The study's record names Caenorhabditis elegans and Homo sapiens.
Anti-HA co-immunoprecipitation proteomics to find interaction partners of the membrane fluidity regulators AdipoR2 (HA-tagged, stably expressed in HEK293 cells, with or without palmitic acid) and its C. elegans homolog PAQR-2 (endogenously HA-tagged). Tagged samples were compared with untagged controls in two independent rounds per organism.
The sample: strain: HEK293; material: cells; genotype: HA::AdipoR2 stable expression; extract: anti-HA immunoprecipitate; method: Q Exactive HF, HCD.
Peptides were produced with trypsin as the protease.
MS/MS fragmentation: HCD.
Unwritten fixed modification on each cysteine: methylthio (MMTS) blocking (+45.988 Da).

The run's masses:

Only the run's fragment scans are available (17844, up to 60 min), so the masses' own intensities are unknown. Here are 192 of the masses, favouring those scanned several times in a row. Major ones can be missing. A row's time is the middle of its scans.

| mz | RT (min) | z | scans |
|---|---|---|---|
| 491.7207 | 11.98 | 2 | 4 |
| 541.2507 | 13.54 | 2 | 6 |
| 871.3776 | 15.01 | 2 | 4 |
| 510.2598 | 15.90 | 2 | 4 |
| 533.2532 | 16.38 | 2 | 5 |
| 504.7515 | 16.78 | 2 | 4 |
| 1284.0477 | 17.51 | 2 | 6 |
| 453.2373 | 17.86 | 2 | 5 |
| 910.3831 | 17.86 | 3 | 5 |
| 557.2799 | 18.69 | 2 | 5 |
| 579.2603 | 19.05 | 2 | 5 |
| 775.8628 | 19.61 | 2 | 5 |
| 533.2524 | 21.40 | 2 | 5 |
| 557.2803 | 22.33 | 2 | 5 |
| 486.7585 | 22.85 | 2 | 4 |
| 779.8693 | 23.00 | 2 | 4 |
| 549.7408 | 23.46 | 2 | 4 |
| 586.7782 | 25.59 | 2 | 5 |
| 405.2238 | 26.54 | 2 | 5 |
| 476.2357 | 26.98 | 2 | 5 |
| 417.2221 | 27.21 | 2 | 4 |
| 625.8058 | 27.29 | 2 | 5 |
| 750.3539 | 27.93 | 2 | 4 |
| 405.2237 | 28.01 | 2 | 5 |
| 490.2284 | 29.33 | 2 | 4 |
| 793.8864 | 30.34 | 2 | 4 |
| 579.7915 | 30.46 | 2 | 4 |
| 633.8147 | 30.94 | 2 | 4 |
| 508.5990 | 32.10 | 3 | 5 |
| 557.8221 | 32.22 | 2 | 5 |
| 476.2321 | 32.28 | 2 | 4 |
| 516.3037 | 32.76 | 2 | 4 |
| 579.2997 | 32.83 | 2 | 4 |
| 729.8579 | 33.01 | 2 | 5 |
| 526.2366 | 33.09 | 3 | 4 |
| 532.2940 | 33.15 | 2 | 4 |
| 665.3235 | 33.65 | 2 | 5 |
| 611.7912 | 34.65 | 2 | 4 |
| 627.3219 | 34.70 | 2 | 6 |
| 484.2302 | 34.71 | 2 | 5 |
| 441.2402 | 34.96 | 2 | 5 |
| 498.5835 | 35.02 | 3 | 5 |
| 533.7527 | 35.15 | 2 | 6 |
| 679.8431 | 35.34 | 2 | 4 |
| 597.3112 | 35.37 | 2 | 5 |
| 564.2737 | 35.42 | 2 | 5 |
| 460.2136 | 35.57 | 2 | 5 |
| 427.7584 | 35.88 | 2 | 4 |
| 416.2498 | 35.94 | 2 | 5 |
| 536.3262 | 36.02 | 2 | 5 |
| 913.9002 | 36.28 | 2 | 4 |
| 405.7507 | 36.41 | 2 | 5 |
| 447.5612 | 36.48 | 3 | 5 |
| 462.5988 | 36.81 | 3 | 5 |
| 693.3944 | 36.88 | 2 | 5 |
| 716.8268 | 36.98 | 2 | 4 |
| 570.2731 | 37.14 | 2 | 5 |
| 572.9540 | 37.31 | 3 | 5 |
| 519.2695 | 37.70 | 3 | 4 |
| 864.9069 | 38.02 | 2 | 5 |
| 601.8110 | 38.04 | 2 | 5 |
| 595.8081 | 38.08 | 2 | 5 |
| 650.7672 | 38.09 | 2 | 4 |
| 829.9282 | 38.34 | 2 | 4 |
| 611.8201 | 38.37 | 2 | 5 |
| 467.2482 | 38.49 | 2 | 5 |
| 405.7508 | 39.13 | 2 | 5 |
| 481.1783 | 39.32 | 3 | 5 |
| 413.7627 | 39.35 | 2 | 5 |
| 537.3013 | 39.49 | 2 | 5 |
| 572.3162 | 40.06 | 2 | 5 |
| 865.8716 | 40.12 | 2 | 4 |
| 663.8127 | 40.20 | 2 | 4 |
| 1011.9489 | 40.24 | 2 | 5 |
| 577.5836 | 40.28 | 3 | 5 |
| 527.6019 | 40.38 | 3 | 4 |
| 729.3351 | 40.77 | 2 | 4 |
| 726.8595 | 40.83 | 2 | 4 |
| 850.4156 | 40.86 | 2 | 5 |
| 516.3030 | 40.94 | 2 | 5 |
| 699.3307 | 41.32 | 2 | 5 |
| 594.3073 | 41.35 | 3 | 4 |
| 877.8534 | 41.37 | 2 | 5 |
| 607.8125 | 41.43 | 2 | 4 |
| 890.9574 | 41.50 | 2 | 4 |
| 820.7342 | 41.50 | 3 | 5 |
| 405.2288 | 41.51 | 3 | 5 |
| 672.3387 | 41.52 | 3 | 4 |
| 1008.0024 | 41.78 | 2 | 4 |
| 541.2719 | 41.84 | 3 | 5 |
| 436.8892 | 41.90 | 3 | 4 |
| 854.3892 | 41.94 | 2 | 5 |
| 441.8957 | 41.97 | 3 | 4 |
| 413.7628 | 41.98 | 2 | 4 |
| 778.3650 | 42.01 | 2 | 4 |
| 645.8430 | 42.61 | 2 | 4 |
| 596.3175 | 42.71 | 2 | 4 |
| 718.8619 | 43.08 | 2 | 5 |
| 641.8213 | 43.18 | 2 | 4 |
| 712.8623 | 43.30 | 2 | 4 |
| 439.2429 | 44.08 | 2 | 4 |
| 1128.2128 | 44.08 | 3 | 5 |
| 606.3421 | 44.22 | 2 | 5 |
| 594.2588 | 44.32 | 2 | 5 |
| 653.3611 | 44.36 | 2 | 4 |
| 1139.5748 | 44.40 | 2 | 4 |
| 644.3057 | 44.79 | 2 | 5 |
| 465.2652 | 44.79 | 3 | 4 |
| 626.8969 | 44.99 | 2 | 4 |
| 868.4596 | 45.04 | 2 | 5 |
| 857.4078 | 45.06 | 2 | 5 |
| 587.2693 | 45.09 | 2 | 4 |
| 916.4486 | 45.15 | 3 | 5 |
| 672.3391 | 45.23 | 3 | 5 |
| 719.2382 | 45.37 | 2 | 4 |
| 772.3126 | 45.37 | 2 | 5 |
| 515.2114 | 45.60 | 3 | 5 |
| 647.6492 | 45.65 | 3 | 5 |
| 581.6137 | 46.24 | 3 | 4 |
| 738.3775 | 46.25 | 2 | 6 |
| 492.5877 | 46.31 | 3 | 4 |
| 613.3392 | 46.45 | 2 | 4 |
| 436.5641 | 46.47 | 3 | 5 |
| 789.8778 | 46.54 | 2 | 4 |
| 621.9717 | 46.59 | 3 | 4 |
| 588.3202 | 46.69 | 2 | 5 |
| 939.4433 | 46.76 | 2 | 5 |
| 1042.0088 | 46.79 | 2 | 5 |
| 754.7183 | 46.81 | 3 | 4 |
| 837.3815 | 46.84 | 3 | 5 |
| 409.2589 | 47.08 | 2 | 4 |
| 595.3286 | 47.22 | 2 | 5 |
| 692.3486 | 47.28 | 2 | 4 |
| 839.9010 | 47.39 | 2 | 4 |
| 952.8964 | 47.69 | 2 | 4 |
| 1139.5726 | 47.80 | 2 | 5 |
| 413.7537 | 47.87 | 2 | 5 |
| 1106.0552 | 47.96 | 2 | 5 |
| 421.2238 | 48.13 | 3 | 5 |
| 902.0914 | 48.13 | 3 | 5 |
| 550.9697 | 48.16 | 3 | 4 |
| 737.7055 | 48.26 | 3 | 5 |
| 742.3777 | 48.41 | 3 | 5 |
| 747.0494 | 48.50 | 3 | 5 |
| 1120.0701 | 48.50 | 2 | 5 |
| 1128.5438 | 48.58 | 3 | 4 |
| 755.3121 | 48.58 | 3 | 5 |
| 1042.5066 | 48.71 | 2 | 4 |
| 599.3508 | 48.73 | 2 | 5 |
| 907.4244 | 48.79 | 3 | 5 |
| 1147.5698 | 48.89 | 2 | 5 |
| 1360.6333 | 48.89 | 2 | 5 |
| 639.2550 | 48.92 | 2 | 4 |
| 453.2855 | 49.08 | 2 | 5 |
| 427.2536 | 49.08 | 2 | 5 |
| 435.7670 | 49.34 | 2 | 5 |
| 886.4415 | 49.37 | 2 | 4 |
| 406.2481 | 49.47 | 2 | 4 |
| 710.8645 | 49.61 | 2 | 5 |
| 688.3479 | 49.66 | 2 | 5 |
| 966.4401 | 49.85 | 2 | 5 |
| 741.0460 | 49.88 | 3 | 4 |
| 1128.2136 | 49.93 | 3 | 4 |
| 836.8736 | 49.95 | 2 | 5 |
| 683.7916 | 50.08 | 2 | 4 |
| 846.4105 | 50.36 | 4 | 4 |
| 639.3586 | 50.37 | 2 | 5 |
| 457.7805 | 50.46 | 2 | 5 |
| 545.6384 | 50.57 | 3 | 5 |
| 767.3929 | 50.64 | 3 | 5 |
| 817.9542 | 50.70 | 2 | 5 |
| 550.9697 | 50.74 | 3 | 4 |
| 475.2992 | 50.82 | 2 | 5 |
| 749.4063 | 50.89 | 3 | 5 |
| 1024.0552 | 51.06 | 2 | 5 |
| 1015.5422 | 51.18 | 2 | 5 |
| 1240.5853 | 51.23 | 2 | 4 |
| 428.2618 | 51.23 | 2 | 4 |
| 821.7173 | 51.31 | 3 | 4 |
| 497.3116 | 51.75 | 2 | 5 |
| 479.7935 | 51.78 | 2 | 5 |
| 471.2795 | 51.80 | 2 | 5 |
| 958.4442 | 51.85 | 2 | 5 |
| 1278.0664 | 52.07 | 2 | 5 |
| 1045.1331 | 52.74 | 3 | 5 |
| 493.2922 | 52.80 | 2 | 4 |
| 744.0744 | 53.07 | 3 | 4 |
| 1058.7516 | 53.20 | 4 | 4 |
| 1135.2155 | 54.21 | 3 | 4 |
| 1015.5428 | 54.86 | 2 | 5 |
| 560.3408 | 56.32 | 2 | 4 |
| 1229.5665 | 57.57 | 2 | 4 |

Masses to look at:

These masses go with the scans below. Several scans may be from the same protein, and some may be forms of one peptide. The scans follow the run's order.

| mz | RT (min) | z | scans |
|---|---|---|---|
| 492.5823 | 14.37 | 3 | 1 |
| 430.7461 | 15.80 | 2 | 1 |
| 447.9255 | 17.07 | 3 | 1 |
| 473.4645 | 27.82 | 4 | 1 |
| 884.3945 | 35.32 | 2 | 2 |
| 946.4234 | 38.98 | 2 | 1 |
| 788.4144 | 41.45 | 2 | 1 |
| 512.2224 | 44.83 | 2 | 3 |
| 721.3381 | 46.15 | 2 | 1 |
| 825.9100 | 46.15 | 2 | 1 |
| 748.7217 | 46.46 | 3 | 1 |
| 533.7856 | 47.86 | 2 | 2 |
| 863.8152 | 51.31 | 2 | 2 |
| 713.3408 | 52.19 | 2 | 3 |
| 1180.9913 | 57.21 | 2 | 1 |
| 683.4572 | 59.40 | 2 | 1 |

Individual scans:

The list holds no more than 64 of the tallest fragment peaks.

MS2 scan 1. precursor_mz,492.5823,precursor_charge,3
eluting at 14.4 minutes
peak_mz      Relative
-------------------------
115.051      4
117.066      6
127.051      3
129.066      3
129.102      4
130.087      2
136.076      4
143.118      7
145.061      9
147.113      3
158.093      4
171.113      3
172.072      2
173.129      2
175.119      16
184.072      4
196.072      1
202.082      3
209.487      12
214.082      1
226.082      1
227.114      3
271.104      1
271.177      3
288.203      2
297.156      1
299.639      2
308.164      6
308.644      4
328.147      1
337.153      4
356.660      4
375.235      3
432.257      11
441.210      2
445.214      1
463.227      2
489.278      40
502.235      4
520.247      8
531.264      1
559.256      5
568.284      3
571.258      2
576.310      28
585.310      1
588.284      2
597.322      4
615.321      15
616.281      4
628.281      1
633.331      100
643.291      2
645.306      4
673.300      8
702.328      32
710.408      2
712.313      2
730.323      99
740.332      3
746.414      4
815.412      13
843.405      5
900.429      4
Peak assignments: 175.119 y1+ +R | 576.310 y6+ | 633.331 y7+ +G | 746.414 y8+ +L | 643.291 b5+ | 730.323 b6+ +S | 843.405 b7+ +L | 900.429 b8+ +G | 158.093 y1-NH3+ | 615.321 y7-H2O+ | 308.164 y7-H2O++ | 712.313 b6-H2O+ | 356.660 b6-H2O++ | 702.328 a6+ | 815.412 a7+ | 117.066 int(SG-CO) | 127.051 int(SG-H2O) | 129.066 int(GA) | 143.118 int(LG-CO) | 145.061 int(SG) | 171.113 int(LG) | 136.076 Imm-Y
Possible identities:
1) DAYHRSLGVSGASR	very likely, 90%
Source protein: Cuticle collagen 12 (col-12, P20630, Caenorhabditis elegans) (or a close relative)

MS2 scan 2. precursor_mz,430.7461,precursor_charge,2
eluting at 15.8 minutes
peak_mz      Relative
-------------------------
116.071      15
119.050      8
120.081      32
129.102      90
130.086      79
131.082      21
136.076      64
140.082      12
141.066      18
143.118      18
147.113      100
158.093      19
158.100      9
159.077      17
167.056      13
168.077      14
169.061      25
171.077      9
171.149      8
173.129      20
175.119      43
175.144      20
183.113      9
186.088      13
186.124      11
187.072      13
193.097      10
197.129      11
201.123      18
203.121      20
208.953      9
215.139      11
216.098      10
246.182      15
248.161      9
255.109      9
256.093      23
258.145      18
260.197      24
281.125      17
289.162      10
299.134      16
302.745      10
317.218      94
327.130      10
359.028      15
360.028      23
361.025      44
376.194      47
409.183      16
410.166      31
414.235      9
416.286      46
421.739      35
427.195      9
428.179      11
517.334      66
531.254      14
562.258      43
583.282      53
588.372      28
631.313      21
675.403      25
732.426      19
Peak assignments: 147.113 y1+ +K | 260.197 y2+ +L | 317.218 y3+ +G | 416.286 y4+ +V | 517.334 y5+ +T | 588.372 y6+ +A | 675.403 y7+ +S | 732.426 y8+ +G | 186.088 b2+ +QG | 129.102 y1-H2O+ | 130.086 y1-NH3+ | 168.077 b2-H2O+ | 169.061 b2-NH3+ | 255.109 b3-H2O+ | 256.093 b3-NH3+ | 327.130 b4-NH3+ | 427.195 b5-H2O+ | 428.179 b5-NH3+ | 583.282 b7-H2O+ | 158.093 a2+ | 421.739 p-H2O++ | 131.082 int(SA-CO) | 141.066 int(SA-H2O) | 159.077 int(SA) | 173.129 int(TV-CO) | 183.113 int(TV-H2O) | 201.123 int(TV) | 216.098 int(GSA) | 258.145 int(TVG)
Possible identities:
1) QGSATVGLK	very likely, 95%
Source protein: Proteasome subunit alpha type-1 (PSMA1, P25786) (or a close relative)

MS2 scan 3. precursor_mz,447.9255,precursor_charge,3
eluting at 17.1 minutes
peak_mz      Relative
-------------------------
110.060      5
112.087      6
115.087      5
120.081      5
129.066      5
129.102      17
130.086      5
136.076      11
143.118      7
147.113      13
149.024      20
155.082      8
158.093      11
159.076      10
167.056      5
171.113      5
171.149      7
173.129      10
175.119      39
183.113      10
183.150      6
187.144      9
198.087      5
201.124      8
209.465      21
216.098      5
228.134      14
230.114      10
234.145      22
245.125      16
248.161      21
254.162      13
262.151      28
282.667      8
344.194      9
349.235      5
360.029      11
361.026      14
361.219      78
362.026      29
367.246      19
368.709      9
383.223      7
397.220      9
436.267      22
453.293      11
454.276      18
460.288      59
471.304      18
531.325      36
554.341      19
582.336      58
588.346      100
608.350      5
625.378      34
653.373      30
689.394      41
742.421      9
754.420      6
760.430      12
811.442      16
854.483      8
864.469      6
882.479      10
Peak assignments: 175.119 y1+ +R | 262.151 y2+ +S | 361.219 y3+ +V | 460.288 y4+ +V | 531.325 y5+ +A | 588.346 y6+ +G | 689.394 y7+ +T | 760.430 y8+ +A | 254.162 b2+ +RP | 367.246 b3+ +L | 454.276 b4+ +S | 582.336 b5+ +Q | 653.373 b6+ +A | 754.420 b7+ +T | 811.442 b8+ +G | 882.479 b9+ +A | 158.093 y1-NH3+ | 245.125 y2-NH3+ | 344.194 y3-NH3+ | 742.421 y8-H2O+ | 349.235 b3-H2O+ | 436.267 b4-H2O+ | 282.667 b5-H2O++ | 368.709 b7-H2O++ | 397.220 b8-H2O++ | 864.469 b9-H2O+ | 554.341 a5+ | 625.378 a6+ | 854.483 a9+ | 129.066 int(GA) | 143.118 int(AV-CO) | 159.076 int(TG) | 171.113 int(AV) | 173.129 int(LS-CO) | 183.113 int(LS-H2O) | 198.087 int(SQ-H2O) | 201.124 int(LS) | 216.098 int(SQ) | 228.134 int(GAV) | 230.114 int(ATG) | 112.087 Imm-R-NH3
Possible identities:
1) RPLSQATGAVVSR	near certain, 99%
Source protein: SH2 domain-containing protein 3A (SH2D3A, Q9BRG2)

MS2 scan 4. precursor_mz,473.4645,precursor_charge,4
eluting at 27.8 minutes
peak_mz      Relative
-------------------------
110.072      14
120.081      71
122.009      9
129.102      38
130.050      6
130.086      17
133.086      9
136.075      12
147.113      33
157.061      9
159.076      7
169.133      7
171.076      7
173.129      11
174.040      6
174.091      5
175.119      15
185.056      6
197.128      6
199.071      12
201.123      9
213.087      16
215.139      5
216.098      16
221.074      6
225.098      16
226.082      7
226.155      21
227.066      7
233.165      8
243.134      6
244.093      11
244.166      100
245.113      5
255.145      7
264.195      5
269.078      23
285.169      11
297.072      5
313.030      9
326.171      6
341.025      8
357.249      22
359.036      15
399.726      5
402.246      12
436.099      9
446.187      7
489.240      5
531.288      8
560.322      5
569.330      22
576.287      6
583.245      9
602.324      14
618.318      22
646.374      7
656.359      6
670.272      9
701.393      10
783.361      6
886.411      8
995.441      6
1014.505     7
Peak assignments: 147.113 y1+ +K | 244.166 y2+ +P | 357.249 y3+ +L | 569.330 y5+ +PD | 285.169 y5++ | 656.359 y6+ +S | 886.411 y8+ +DD | 1014.505 y9+ +K | 576.287 y10++ +H | 244.093 b2+ +NE | 129.102 y1-H2O+ | 130.086 y1-NH3+ | 226.155 y2-H2O+ | 226.082 b2-H2O+ | 227.066 b2-NH3+ | 216.098 a2+ | 173.129 int(LS-CO) | 201.123 int(LS) | 213.087 int(PD) | 225.098 int(SH) | 269.078 int(CF-CO) | 297.072 int(CF) | 326.171 int(PDL) | 446.187 int(KDDS) | 110.072 Imm-H | 120.081 Imm-F
Possible identities:
1) NECFLSHKDDSPDLPK	near certain, 99%
Source protein: Albumin (ALB, P02769, Bos taurus), a common contaminant

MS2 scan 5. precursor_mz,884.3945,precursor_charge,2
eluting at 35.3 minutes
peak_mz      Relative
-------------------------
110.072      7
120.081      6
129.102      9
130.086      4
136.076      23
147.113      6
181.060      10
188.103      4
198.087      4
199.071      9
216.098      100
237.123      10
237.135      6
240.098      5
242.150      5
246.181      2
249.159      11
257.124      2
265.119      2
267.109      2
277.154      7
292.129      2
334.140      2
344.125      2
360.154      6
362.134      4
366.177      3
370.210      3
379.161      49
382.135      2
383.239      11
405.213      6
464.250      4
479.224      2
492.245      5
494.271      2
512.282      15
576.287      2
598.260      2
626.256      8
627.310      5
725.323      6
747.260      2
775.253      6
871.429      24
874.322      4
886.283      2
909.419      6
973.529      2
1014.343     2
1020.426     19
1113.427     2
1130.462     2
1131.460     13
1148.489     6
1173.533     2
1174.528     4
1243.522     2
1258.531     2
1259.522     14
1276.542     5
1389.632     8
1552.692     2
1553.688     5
Peak assignments: 147.113 y1+ +K | 246.181 y2+ +V | 383.239 y3+ +H | 512.282 y4+ +E | 627.310 y5+ +D | 871.429 y7+ +PF | 1020.426 y8+ +C | 1148.489 y9+ +Q | 1276.542 y10+ +Q | 1389.632 y11+ +L | 1552.692 y12+ +Y | 216.098 b2+ +SQ | 379.161 b3+ +Y | 492.245 b4+ +L | 129.102 y1-H2O+ | 130.086 y1-NH3+ | 494.271 y4-H2O+ | 1131.460 y9-NH3+ | 1258.531 y10-H2O+ | 1259.522 y10-NH3+ | 198.087 b2-H2O+ | 199.071 b2-NH3+ | 362.134 b3-NH3+ | 188.103 a2+ | 464.250 a4+ | 237.135 int(HV) | 242.150 int(LQ) | 249.159 int(YL-CO) | 257.124 int(QQ) | 267.109 int(EH) | 277.154 int(YL) | 292.129 int(QY) | 360.154 int(PFD) | 366.177 int(EHV) | 370.210 int(LQQ) | 382.135 int(DEH) | 405.213 int(QYL) | 626.256 int(PFDEH) | 725.323 int(PFDEHV) | 110.072 Imm-H | 120.081 Imm-F | 136.076 Imm-Y
Possible identities:
1) SQYLQQCPFDEHVK	near certain, 99%
Source protein: Albumin (ALB, P02769, Bos taurus), a common contaminant

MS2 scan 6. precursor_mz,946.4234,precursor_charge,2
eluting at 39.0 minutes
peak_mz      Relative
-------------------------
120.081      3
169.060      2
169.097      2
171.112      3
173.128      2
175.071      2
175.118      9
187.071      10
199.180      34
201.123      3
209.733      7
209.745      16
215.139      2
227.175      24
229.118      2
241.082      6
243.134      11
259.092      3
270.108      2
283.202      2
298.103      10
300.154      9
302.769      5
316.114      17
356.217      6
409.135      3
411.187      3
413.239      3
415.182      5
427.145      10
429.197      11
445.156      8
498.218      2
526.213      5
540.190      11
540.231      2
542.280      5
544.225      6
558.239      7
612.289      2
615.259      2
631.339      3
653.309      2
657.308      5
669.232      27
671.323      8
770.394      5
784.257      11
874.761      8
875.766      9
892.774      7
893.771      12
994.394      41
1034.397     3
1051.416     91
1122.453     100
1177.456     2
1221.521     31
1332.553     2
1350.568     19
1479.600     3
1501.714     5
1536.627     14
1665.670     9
Peak assignments: 175.118 y1+ +R | 540.190 y4+ +SCE | 669.232 y5+ +E | 784.257 y6+ +D | 994.394 y8+ +PL | 1051.416 y9+ +G | 526.213 y9++ | 1122.453 y10+ +A | 1221.521 y11+ +V | 1350.568 y12+ +E | 1479.600 y13+ +E | 1536.627 y14+ +G | 1665.670 y15+ +E | 227.175 b2+ +LL | 356.217 b3+ +E | 413.239 b4+ +G | 542.280 b5+ +E | 671.323 b6+ +E | 770.394 b7+ +V | 1034.397 y9-NH3+ | 1332.553 y12-H2O+ | 653.309 b6-H2O+ | 199.180 a2+ | 169.060 int(EG-H2O) | 171.112 int(VA) | 187.071 int(EG) | 201.123 int(EV-CO) | 215.139 int(LE-CO) | 229.118 int(EV) | 241.082 int(EE-H2O) | 243.134 int(LE) | 259.092 int(EE) | 298.103 int(EGE-H2O) | 300.154 int(LEG) | 316.114 int(EGE) | 415.182 int(GEEV) | 429.197 int(LEGE) | 445.156 int(EGEE)
Possible identities:
1) LLEGEEVAGPLDESCER	near certain, 99%
Source protein: SH2 domain-containing protein 3A (SH2D3A, Q9BRG2)

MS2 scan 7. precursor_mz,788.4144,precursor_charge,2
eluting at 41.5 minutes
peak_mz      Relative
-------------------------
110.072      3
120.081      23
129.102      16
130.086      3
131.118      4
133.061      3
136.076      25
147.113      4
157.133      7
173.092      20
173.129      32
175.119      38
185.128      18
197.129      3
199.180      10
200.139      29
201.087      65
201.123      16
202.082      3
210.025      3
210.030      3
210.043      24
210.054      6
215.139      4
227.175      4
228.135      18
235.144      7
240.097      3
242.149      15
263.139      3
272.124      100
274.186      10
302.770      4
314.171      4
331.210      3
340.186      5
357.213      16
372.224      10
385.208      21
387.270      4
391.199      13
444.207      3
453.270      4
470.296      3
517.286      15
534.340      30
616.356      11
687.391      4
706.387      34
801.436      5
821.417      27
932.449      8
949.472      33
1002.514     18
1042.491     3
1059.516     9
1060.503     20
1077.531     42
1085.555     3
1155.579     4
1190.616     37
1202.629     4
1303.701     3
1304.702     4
Peak assignments: 175.119 y1+ +R | 274.186 y2+ +V | 387.270 y3+ +L | 534.340 y4+ +F | 706.387 y6+ +GD | 821.417 y7+ +N(deam) | 949.472 y8+ +Q | 1077.531 y9+ +Q | 1190.616 y10+ +L | 1303.701 y11+ +L | 201.087 b2+ +AE | 272.124 b3+ +A | 385.208 b4+ +L | 932.449 y8-NH3+ | 1059.516 y9-H2O+ | 1060.503 y9-NH3+ | 173.092 a2+ | 357.213 a4+ | 157.133 int(AL-CO) | 185.128 int(AL) | 199.180 int(LL-CO) | 227.175 int(LL) | 242.149 int(LQ) | 314.171 int(EAL) | 120.081 Imm-F | 1304.702 y11+ isotope
Possible identities:
1) AEALLQQN(deam)GDFLVR via the M+1 peak	very likely, 90%
Source protein: SH2 domain-containing protein 3A (SH2D3A, Q9BRG2)

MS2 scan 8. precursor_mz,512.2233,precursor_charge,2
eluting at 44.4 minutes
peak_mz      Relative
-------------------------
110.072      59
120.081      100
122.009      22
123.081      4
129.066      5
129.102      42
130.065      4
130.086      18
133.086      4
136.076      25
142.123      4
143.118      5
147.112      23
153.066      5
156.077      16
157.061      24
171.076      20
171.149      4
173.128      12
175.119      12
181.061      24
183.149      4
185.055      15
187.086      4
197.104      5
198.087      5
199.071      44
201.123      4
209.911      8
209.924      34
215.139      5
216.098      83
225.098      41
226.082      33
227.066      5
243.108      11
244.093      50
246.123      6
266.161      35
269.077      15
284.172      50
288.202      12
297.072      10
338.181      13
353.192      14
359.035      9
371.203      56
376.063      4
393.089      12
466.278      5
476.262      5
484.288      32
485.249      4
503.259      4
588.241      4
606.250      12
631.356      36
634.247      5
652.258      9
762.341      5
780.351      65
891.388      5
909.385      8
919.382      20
Peak assignments: 147.112 y1+ +K | 284.172 y2+ +H | 371.203 y3+ +S | 484.288 y4+ +L | 631.356 y5+ +F | 780.351 y6+ +C | 909.385 y7+ +E | 244.093 b2+ +NE | 393.089 b3+ +C | 129.102 y1-H2O+ | 130.086 y1-NH3+ | 266.161 y2-H2O+ | 353.192 y3-H2O+ | 466.278 y4-H2O+ | 762.341 y6-H2O+ | 891.388 y7-H2O+ | 226.082 b2-H2O+ | 227.066 b2-NH3+ | 376.063 b3-NH3+ | 216.098 a2+ | 173.128 int(LS-CO) | 197.104 int(SH-CO) | 201.123 int(LS) | 225.098 int(SH) | 269.077 int(CF-CO) | 297.072 int(CF) | 338.181 int(LSH) | 485.249 int(FLSH) | 110.072 Imm-H | 120.081 Imm-F
Possible identities:
1) NECFLSHK	near certain, 99%
Source protein: Albumin (ALB, P02769, Bos taurus), a common contaminant

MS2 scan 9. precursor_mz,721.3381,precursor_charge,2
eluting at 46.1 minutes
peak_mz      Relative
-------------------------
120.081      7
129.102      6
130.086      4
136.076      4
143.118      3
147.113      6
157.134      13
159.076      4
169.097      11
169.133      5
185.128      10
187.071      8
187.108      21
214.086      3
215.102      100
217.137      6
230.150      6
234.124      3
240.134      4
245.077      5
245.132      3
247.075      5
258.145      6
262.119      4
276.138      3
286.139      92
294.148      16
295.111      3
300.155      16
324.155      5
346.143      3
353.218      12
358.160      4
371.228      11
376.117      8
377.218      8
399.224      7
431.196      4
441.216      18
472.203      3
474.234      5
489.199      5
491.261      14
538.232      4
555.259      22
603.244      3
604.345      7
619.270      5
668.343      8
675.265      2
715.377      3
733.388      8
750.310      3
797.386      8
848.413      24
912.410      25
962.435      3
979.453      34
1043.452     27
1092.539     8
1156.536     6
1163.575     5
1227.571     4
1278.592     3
Peak assignments: 147.113 y1+ +K | 294.148 y2+ +M(ox) | 441.216 y3+ +F | 555.259 y4+ +N | 668.343 y5+ +I | 797.386 y6+ +E | 912.410 y7+ +D | 1043.452 y8+ +M | 1156.536 y9+ +L | 1227.571 y10+ +A | 215.102 b2+ +VD | 286.139 b3+ +A | 399.224 b4+ +L | 129.102 y1-H2O+ | 130.086 y1-NH3+ | 230.150 y2-CH4SO+ | 276.138 y2-H2O+ | 377.218 y3-CH4SO+ | 491.261 y4-CH4SO+ | 538.232 y4-NH3+ | 604.345 y5-CH4SO+ | 733.388 y6-CH4SO+ | 848.413 y7-CH4SO+ | 979.453 y8-CH4SO+ | 1092.539 y9-CH4SO+ | 1163.575 y10-CH4SO+ | 187.108 a2+ | 258.145 a3+ | 371.228 a4+ | 157.134 int(AL-CO) | 159.076 int(DA-CO) | 185.128 int(AL) | 187.071 int(DA) | 217.137 int(LM-CO) | 234.124 int(NF-CO) | 245.077 int(DE) | 245.132 int(LM) | 247.075 int(MD) | 262.119 int(NF) | 295.111 int(FM(ox)) | 300.155 int(DAL) | 358.160 int(DEI) | 376.117 int(MDE) | 431.196 int(DALM) | 472.203 int(DEIN) | 489.199 int(LMDE) | 120.081 Imm-F
Possible identities:
1) VDALMDEINFM(ox)K	near certain, 99%
Source protein: Keratin, type II cytoskeletal 5 (KRT5, P13647) (or a close relative), a common contaminant

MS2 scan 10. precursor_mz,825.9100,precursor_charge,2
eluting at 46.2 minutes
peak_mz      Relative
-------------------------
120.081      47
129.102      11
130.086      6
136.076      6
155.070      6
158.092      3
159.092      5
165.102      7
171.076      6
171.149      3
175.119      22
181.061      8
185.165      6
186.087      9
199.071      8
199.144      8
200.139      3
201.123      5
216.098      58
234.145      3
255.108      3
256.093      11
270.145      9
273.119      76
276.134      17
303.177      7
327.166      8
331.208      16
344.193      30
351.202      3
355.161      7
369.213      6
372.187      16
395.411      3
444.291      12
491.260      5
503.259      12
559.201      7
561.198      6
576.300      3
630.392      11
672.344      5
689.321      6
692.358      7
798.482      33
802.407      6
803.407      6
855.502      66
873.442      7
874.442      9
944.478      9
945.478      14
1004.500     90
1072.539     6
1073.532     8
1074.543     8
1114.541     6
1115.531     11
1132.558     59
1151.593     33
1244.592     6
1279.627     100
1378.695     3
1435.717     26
Peak assignments: 175.119 y1+ +R | 331.208 y3+ +GV | 444.291 y4+ +I | 630.392 y6+ +SV | 798.482 y8+ +PA | 855.502 y9+ +G | 1004.500 y10+ +C | 1132.558 y11+ +Q | 1279.627 y12+ +F | 1378.695 y13+ +V | 1435.717 y14+ +G | 216.098 b2+ +SQ | 273.119 b3+ +G | 372.187 b4+ +V | 158.092 y1-NH3+ | 1114.541 y11-H2O+ | 1115.531 y11-NH3+ | 199.071 b2-NH3+ | 255.108 b3-H2O+ | 256.093 b3-NH3+ | 355.161 b4-NH3+ | 344.193 a4+ | 186.087 int(QG) | 276.134 int(FQ) | 120.081 Imm-F
Possible identities:
1) SQGVFQCGPASVIGVR	near certain, 99%
Source protein: Protein-glutamine gamma-glutamyltransferase E (TGM3, Q08188)

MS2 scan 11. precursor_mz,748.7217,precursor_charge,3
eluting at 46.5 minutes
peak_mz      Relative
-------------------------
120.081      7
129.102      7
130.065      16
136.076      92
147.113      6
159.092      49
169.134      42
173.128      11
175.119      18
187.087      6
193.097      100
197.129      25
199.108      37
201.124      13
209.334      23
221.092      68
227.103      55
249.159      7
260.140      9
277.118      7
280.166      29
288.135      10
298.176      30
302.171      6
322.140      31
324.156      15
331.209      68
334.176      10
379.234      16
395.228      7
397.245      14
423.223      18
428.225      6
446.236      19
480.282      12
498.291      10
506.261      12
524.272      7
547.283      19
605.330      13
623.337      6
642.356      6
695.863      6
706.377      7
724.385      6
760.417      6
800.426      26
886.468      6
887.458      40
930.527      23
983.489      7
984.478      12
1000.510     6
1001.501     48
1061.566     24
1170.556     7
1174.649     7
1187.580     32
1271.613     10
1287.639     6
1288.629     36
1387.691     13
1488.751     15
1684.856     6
Peak assignments: none made
Possible identities: not identified

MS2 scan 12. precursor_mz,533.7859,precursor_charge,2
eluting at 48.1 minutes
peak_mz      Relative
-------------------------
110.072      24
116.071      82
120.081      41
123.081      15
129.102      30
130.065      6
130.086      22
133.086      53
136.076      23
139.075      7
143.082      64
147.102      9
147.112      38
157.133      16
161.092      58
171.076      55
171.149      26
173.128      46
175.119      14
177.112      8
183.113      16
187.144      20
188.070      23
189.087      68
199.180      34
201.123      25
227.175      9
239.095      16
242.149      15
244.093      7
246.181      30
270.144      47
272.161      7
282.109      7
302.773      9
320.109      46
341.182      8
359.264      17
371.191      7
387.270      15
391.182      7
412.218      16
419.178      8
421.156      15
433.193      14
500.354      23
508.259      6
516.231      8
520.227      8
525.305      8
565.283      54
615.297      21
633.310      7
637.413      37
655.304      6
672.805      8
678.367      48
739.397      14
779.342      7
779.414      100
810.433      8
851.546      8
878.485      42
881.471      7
Peak assignments: 147.112 y1+ +K | 246.181 y2+ +V | 359.264 y3+ +L | 508.259 y4+ +C | 565.283 y5+ +G | 678.367 y6+ +L | 779.414 y7+ +T | 878.485 y8+ +V | 189.087 b2+ +ST | 129.102 y1-H2O+ | 130.086 y1-NH3+ | 171.076 b2-H2O+ | 270.144 b3-H2O+ | 371.191 b4-H2O+ | 161.092 a2+ | 272.161 int(TLG) | 320.109 int(LGC) | 419.178 int(GCLV) | 421.156 int(TLGC) | 433.193 int(LGCL)
Possible identities:
1) STVTLGCLVK	near certain, 99%

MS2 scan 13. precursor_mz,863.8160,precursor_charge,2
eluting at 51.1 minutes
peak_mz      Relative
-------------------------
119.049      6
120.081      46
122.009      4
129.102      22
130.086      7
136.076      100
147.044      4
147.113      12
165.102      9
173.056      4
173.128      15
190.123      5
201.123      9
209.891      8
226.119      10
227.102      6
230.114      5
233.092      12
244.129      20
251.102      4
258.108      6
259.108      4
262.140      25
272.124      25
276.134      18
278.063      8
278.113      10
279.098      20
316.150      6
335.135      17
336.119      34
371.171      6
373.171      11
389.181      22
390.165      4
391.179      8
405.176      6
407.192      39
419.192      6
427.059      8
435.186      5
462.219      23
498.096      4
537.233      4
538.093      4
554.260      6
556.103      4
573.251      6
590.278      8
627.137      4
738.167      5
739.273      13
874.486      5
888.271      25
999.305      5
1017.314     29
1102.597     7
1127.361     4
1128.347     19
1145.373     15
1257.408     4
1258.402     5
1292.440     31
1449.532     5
Peak assignments: 147.113 y1+ +K | 262.140 y2+ +D | 391.179 y3+ +E | 462.219 y4+ +A | 590.278 y5+ +Q | 739.273 y6+ +C | 888.271 y7+ +C | 1017.314 y8+ +E | 1145.373 y9+ +Q | 1292.440 y10+ +F | 279.098 b2+ +YN(deam) | 336.119 b3+ +G | 435.186 b4+ +V | 129.102 y1-H2O+ | 130.086 y1-NH3+ | 244.129 y2-H2O+ | 373.171 y3-H2O+ | 573.251 y5-NH3+ | 999.305 y8-H2O+ | 1127.361 y9-H2O+ | 1128.347 y9-NH3+ | 251.102 a2+ | 407.192 a4+ | 173.056 int(N(deam)G) | 230.114 int(QE-CO) | 258.108 int(QE) | 272.124 int(N(deam)GV) | 276.134 int(FQ) | 278.063 int(CQ) | 405.176 int(FQE) | 419.192 int(N(deam)GVF) | 427.059 int(CCQ) | 498.096 int(CCQA) | 556.103 int(QECC) | 120.081 Imm-F | 136.076 Imm-Y
Possible identities:
1) YN(deam)GVFQECCQAEDK	very likely, 95%
Source protein: Albumin (ALB, P02769, Bos taurus), a common contaminant

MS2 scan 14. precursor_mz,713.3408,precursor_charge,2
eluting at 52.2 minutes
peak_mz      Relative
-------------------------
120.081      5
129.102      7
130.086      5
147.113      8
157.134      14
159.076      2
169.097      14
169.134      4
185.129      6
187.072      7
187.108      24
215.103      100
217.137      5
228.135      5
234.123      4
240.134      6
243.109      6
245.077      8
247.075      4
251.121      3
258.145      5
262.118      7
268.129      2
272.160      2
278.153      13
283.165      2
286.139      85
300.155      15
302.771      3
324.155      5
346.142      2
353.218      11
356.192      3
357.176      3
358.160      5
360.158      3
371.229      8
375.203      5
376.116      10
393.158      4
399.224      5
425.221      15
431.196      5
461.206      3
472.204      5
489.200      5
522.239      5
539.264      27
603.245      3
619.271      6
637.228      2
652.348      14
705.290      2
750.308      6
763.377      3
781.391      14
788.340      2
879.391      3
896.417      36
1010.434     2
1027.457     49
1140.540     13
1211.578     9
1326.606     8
Compared with scan 9, this peptide measures about 15.99 Da lighter. Recurring here: scan 9's b2+, b3+, b4+ and y1+. Shifted by that mass: that scan's y2+ to 278.153, y3+ to 425.221, y4+ to 539.264, y5+ to 652.348, y6+ to 781.391.
Peak assignments: 147.113 y1+ +K | 278.153 y2+ +M | 425.221 y3+ +F | 539.264 y4+ +N | 652.348 y5+ +I | 781.391 y6+ +E | 896.417 y7+ +D | 1027.457 y8+ +M | 1140.540 y9+ +L | 1211.578 y10+ +A | 1326.606 y11+ +D | 215.103 b2+ +VD | 286.139 b3+ +A | 399.224 b4+ +L | 129.102 y1-H2O+ | 130.086 y1-NH3+ | 522.239 y4-NH3+ | 763.377 y6-H2O+ | 879.391 y7-NH3+ | 1010.434 y8-NH3+ | 268.129 b3-H2O+ | 187.108 a2+ | 258.145 a3+ | 371.229 a4+ | 157.134 int(AL-CO) | 159.076 int(DA-CO) | 185.129 int(AL) | 187.072 int(DA) | 228.135 int(IN) | 234.123 int(NF-CO) | 245.077 int(DE) | 247.075 int(MD) | 262.118 int(NF) | 300.155 int(DAL) | 357.176 int(EIN) | 358.160 int(DEI) | 360.158 int(LMD) | 375.203 int(INF) | 376.116 int(MDE) | 393.158 int(NFM) | 431.196 int(DALM) | 472.204 int(DEIN) | 489.200 int(LMDE) | 120.081 Imm-F
Possible identities:
1) VDALMDEINFMK	near certain, 99%
Source protein: Keratin, type II cytoskeletal 5 (KRT5, P13647) (or a close relative), a common contaminant

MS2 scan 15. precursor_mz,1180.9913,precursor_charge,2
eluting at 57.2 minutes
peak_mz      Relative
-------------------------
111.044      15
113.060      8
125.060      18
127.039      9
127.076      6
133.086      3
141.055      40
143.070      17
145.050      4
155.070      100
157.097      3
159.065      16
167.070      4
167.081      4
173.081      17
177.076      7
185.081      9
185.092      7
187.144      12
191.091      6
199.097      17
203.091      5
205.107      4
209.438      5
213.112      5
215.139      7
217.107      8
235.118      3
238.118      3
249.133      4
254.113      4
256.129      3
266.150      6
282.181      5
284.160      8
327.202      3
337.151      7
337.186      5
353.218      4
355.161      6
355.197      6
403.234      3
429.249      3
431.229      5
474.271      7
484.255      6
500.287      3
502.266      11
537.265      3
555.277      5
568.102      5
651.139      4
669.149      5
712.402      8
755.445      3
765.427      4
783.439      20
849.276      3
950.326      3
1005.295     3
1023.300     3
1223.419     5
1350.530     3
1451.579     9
Peak assignments: 256.129 b3+ +APS | 355.197 b4+ +V | 502.266 b5+ +F | 712.402 b7+ +PL | 783.439 b8+ +A | 1350.530 b13+ | 1451.579 b14+ +T | 238.118 b3-H2O+ | 337.186 b4-H2O+ | 484.255 b5-H2O+ | 765.427 b8-H2O+ | 327.202 a4+ | 474.271 a5+ | 755.445 a8+
Possible identities:
1) APSVFPLAPCCGDTPSSTVTLGC	very likely, 90%

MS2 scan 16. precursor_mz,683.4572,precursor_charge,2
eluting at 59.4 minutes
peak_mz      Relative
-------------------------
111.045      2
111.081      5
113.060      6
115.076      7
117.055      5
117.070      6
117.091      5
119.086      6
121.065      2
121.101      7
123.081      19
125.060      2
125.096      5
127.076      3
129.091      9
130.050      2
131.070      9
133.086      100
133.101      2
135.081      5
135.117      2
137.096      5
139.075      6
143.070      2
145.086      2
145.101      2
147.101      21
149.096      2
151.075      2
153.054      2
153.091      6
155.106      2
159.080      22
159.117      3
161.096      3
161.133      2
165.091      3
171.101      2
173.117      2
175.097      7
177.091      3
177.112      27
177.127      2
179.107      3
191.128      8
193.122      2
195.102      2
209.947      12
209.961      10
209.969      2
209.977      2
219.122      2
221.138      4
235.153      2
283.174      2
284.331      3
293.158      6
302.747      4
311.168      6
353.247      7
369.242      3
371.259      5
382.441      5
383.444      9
Peak assignments: none made
Possible identities: none found

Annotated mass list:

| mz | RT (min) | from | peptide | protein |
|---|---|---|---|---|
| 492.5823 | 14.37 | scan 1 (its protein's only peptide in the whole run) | DAYHRSLGVSGASR | col-12 (or a close relative) (rests on one peptide) |
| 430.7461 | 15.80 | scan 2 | QGSATVGLK | PSMA1 (or a close relative) |
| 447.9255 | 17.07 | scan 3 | RPLSQATGAVVSR | SH2D3A |
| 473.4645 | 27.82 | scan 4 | NECFLSHKDDSPDLPK | ALB of Bos taurus, a contaminant |
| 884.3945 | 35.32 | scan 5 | SQYLQQCPFDEHVK | ALB of Bos taurus, a contaminant |
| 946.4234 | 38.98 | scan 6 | LLEGEEVAGPLDESCER | SH2D3A |
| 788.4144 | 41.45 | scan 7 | AEALLQQN(deam)GDFLVR via the M+1 peak | SH2D3A |
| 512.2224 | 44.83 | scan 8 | NECFLSHK | ALB of Bos taurus, a contaminant |
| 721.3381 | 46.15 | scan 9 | VDALMDEINFM(ox)K | KRT5 (or a close relative), a contaminant |
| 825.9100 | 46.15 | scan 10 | SQGVFQCGPASVIGVR | TGM3 |
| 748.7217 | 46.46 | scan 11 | unknown | - |
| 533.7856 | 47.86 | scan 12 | STVTLGCLVK | - |
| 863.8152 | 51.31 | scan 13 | YN(deam)GVFQECCQAEDK | ALB of Bos taurus, a contaminant |
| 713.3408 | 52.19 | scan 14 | VDALMDEINFMK | KRT5 (or a close relative), a contaminant |
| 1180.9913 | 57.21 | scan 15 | APSVFPLAPCCGDTPSSTVTLGC | - |
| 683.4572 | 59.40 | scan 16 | unknown | - |

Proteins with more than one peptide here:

- Scans 3, 6 and 7: 3 peptides of SH2 domain-containing protein 3A (SH2D3A, Q9BRG2). These scans cover residues 25-38, 100-112 and 480-496 of its 576 residues.
- Scans 4, 5, 8 and 13: 4 peptides of Albumin (ALB, P02769, Bos taurus), a common contaminant. These scans cover residues 52-65, 123-138 and 184-197 of its 607 residues.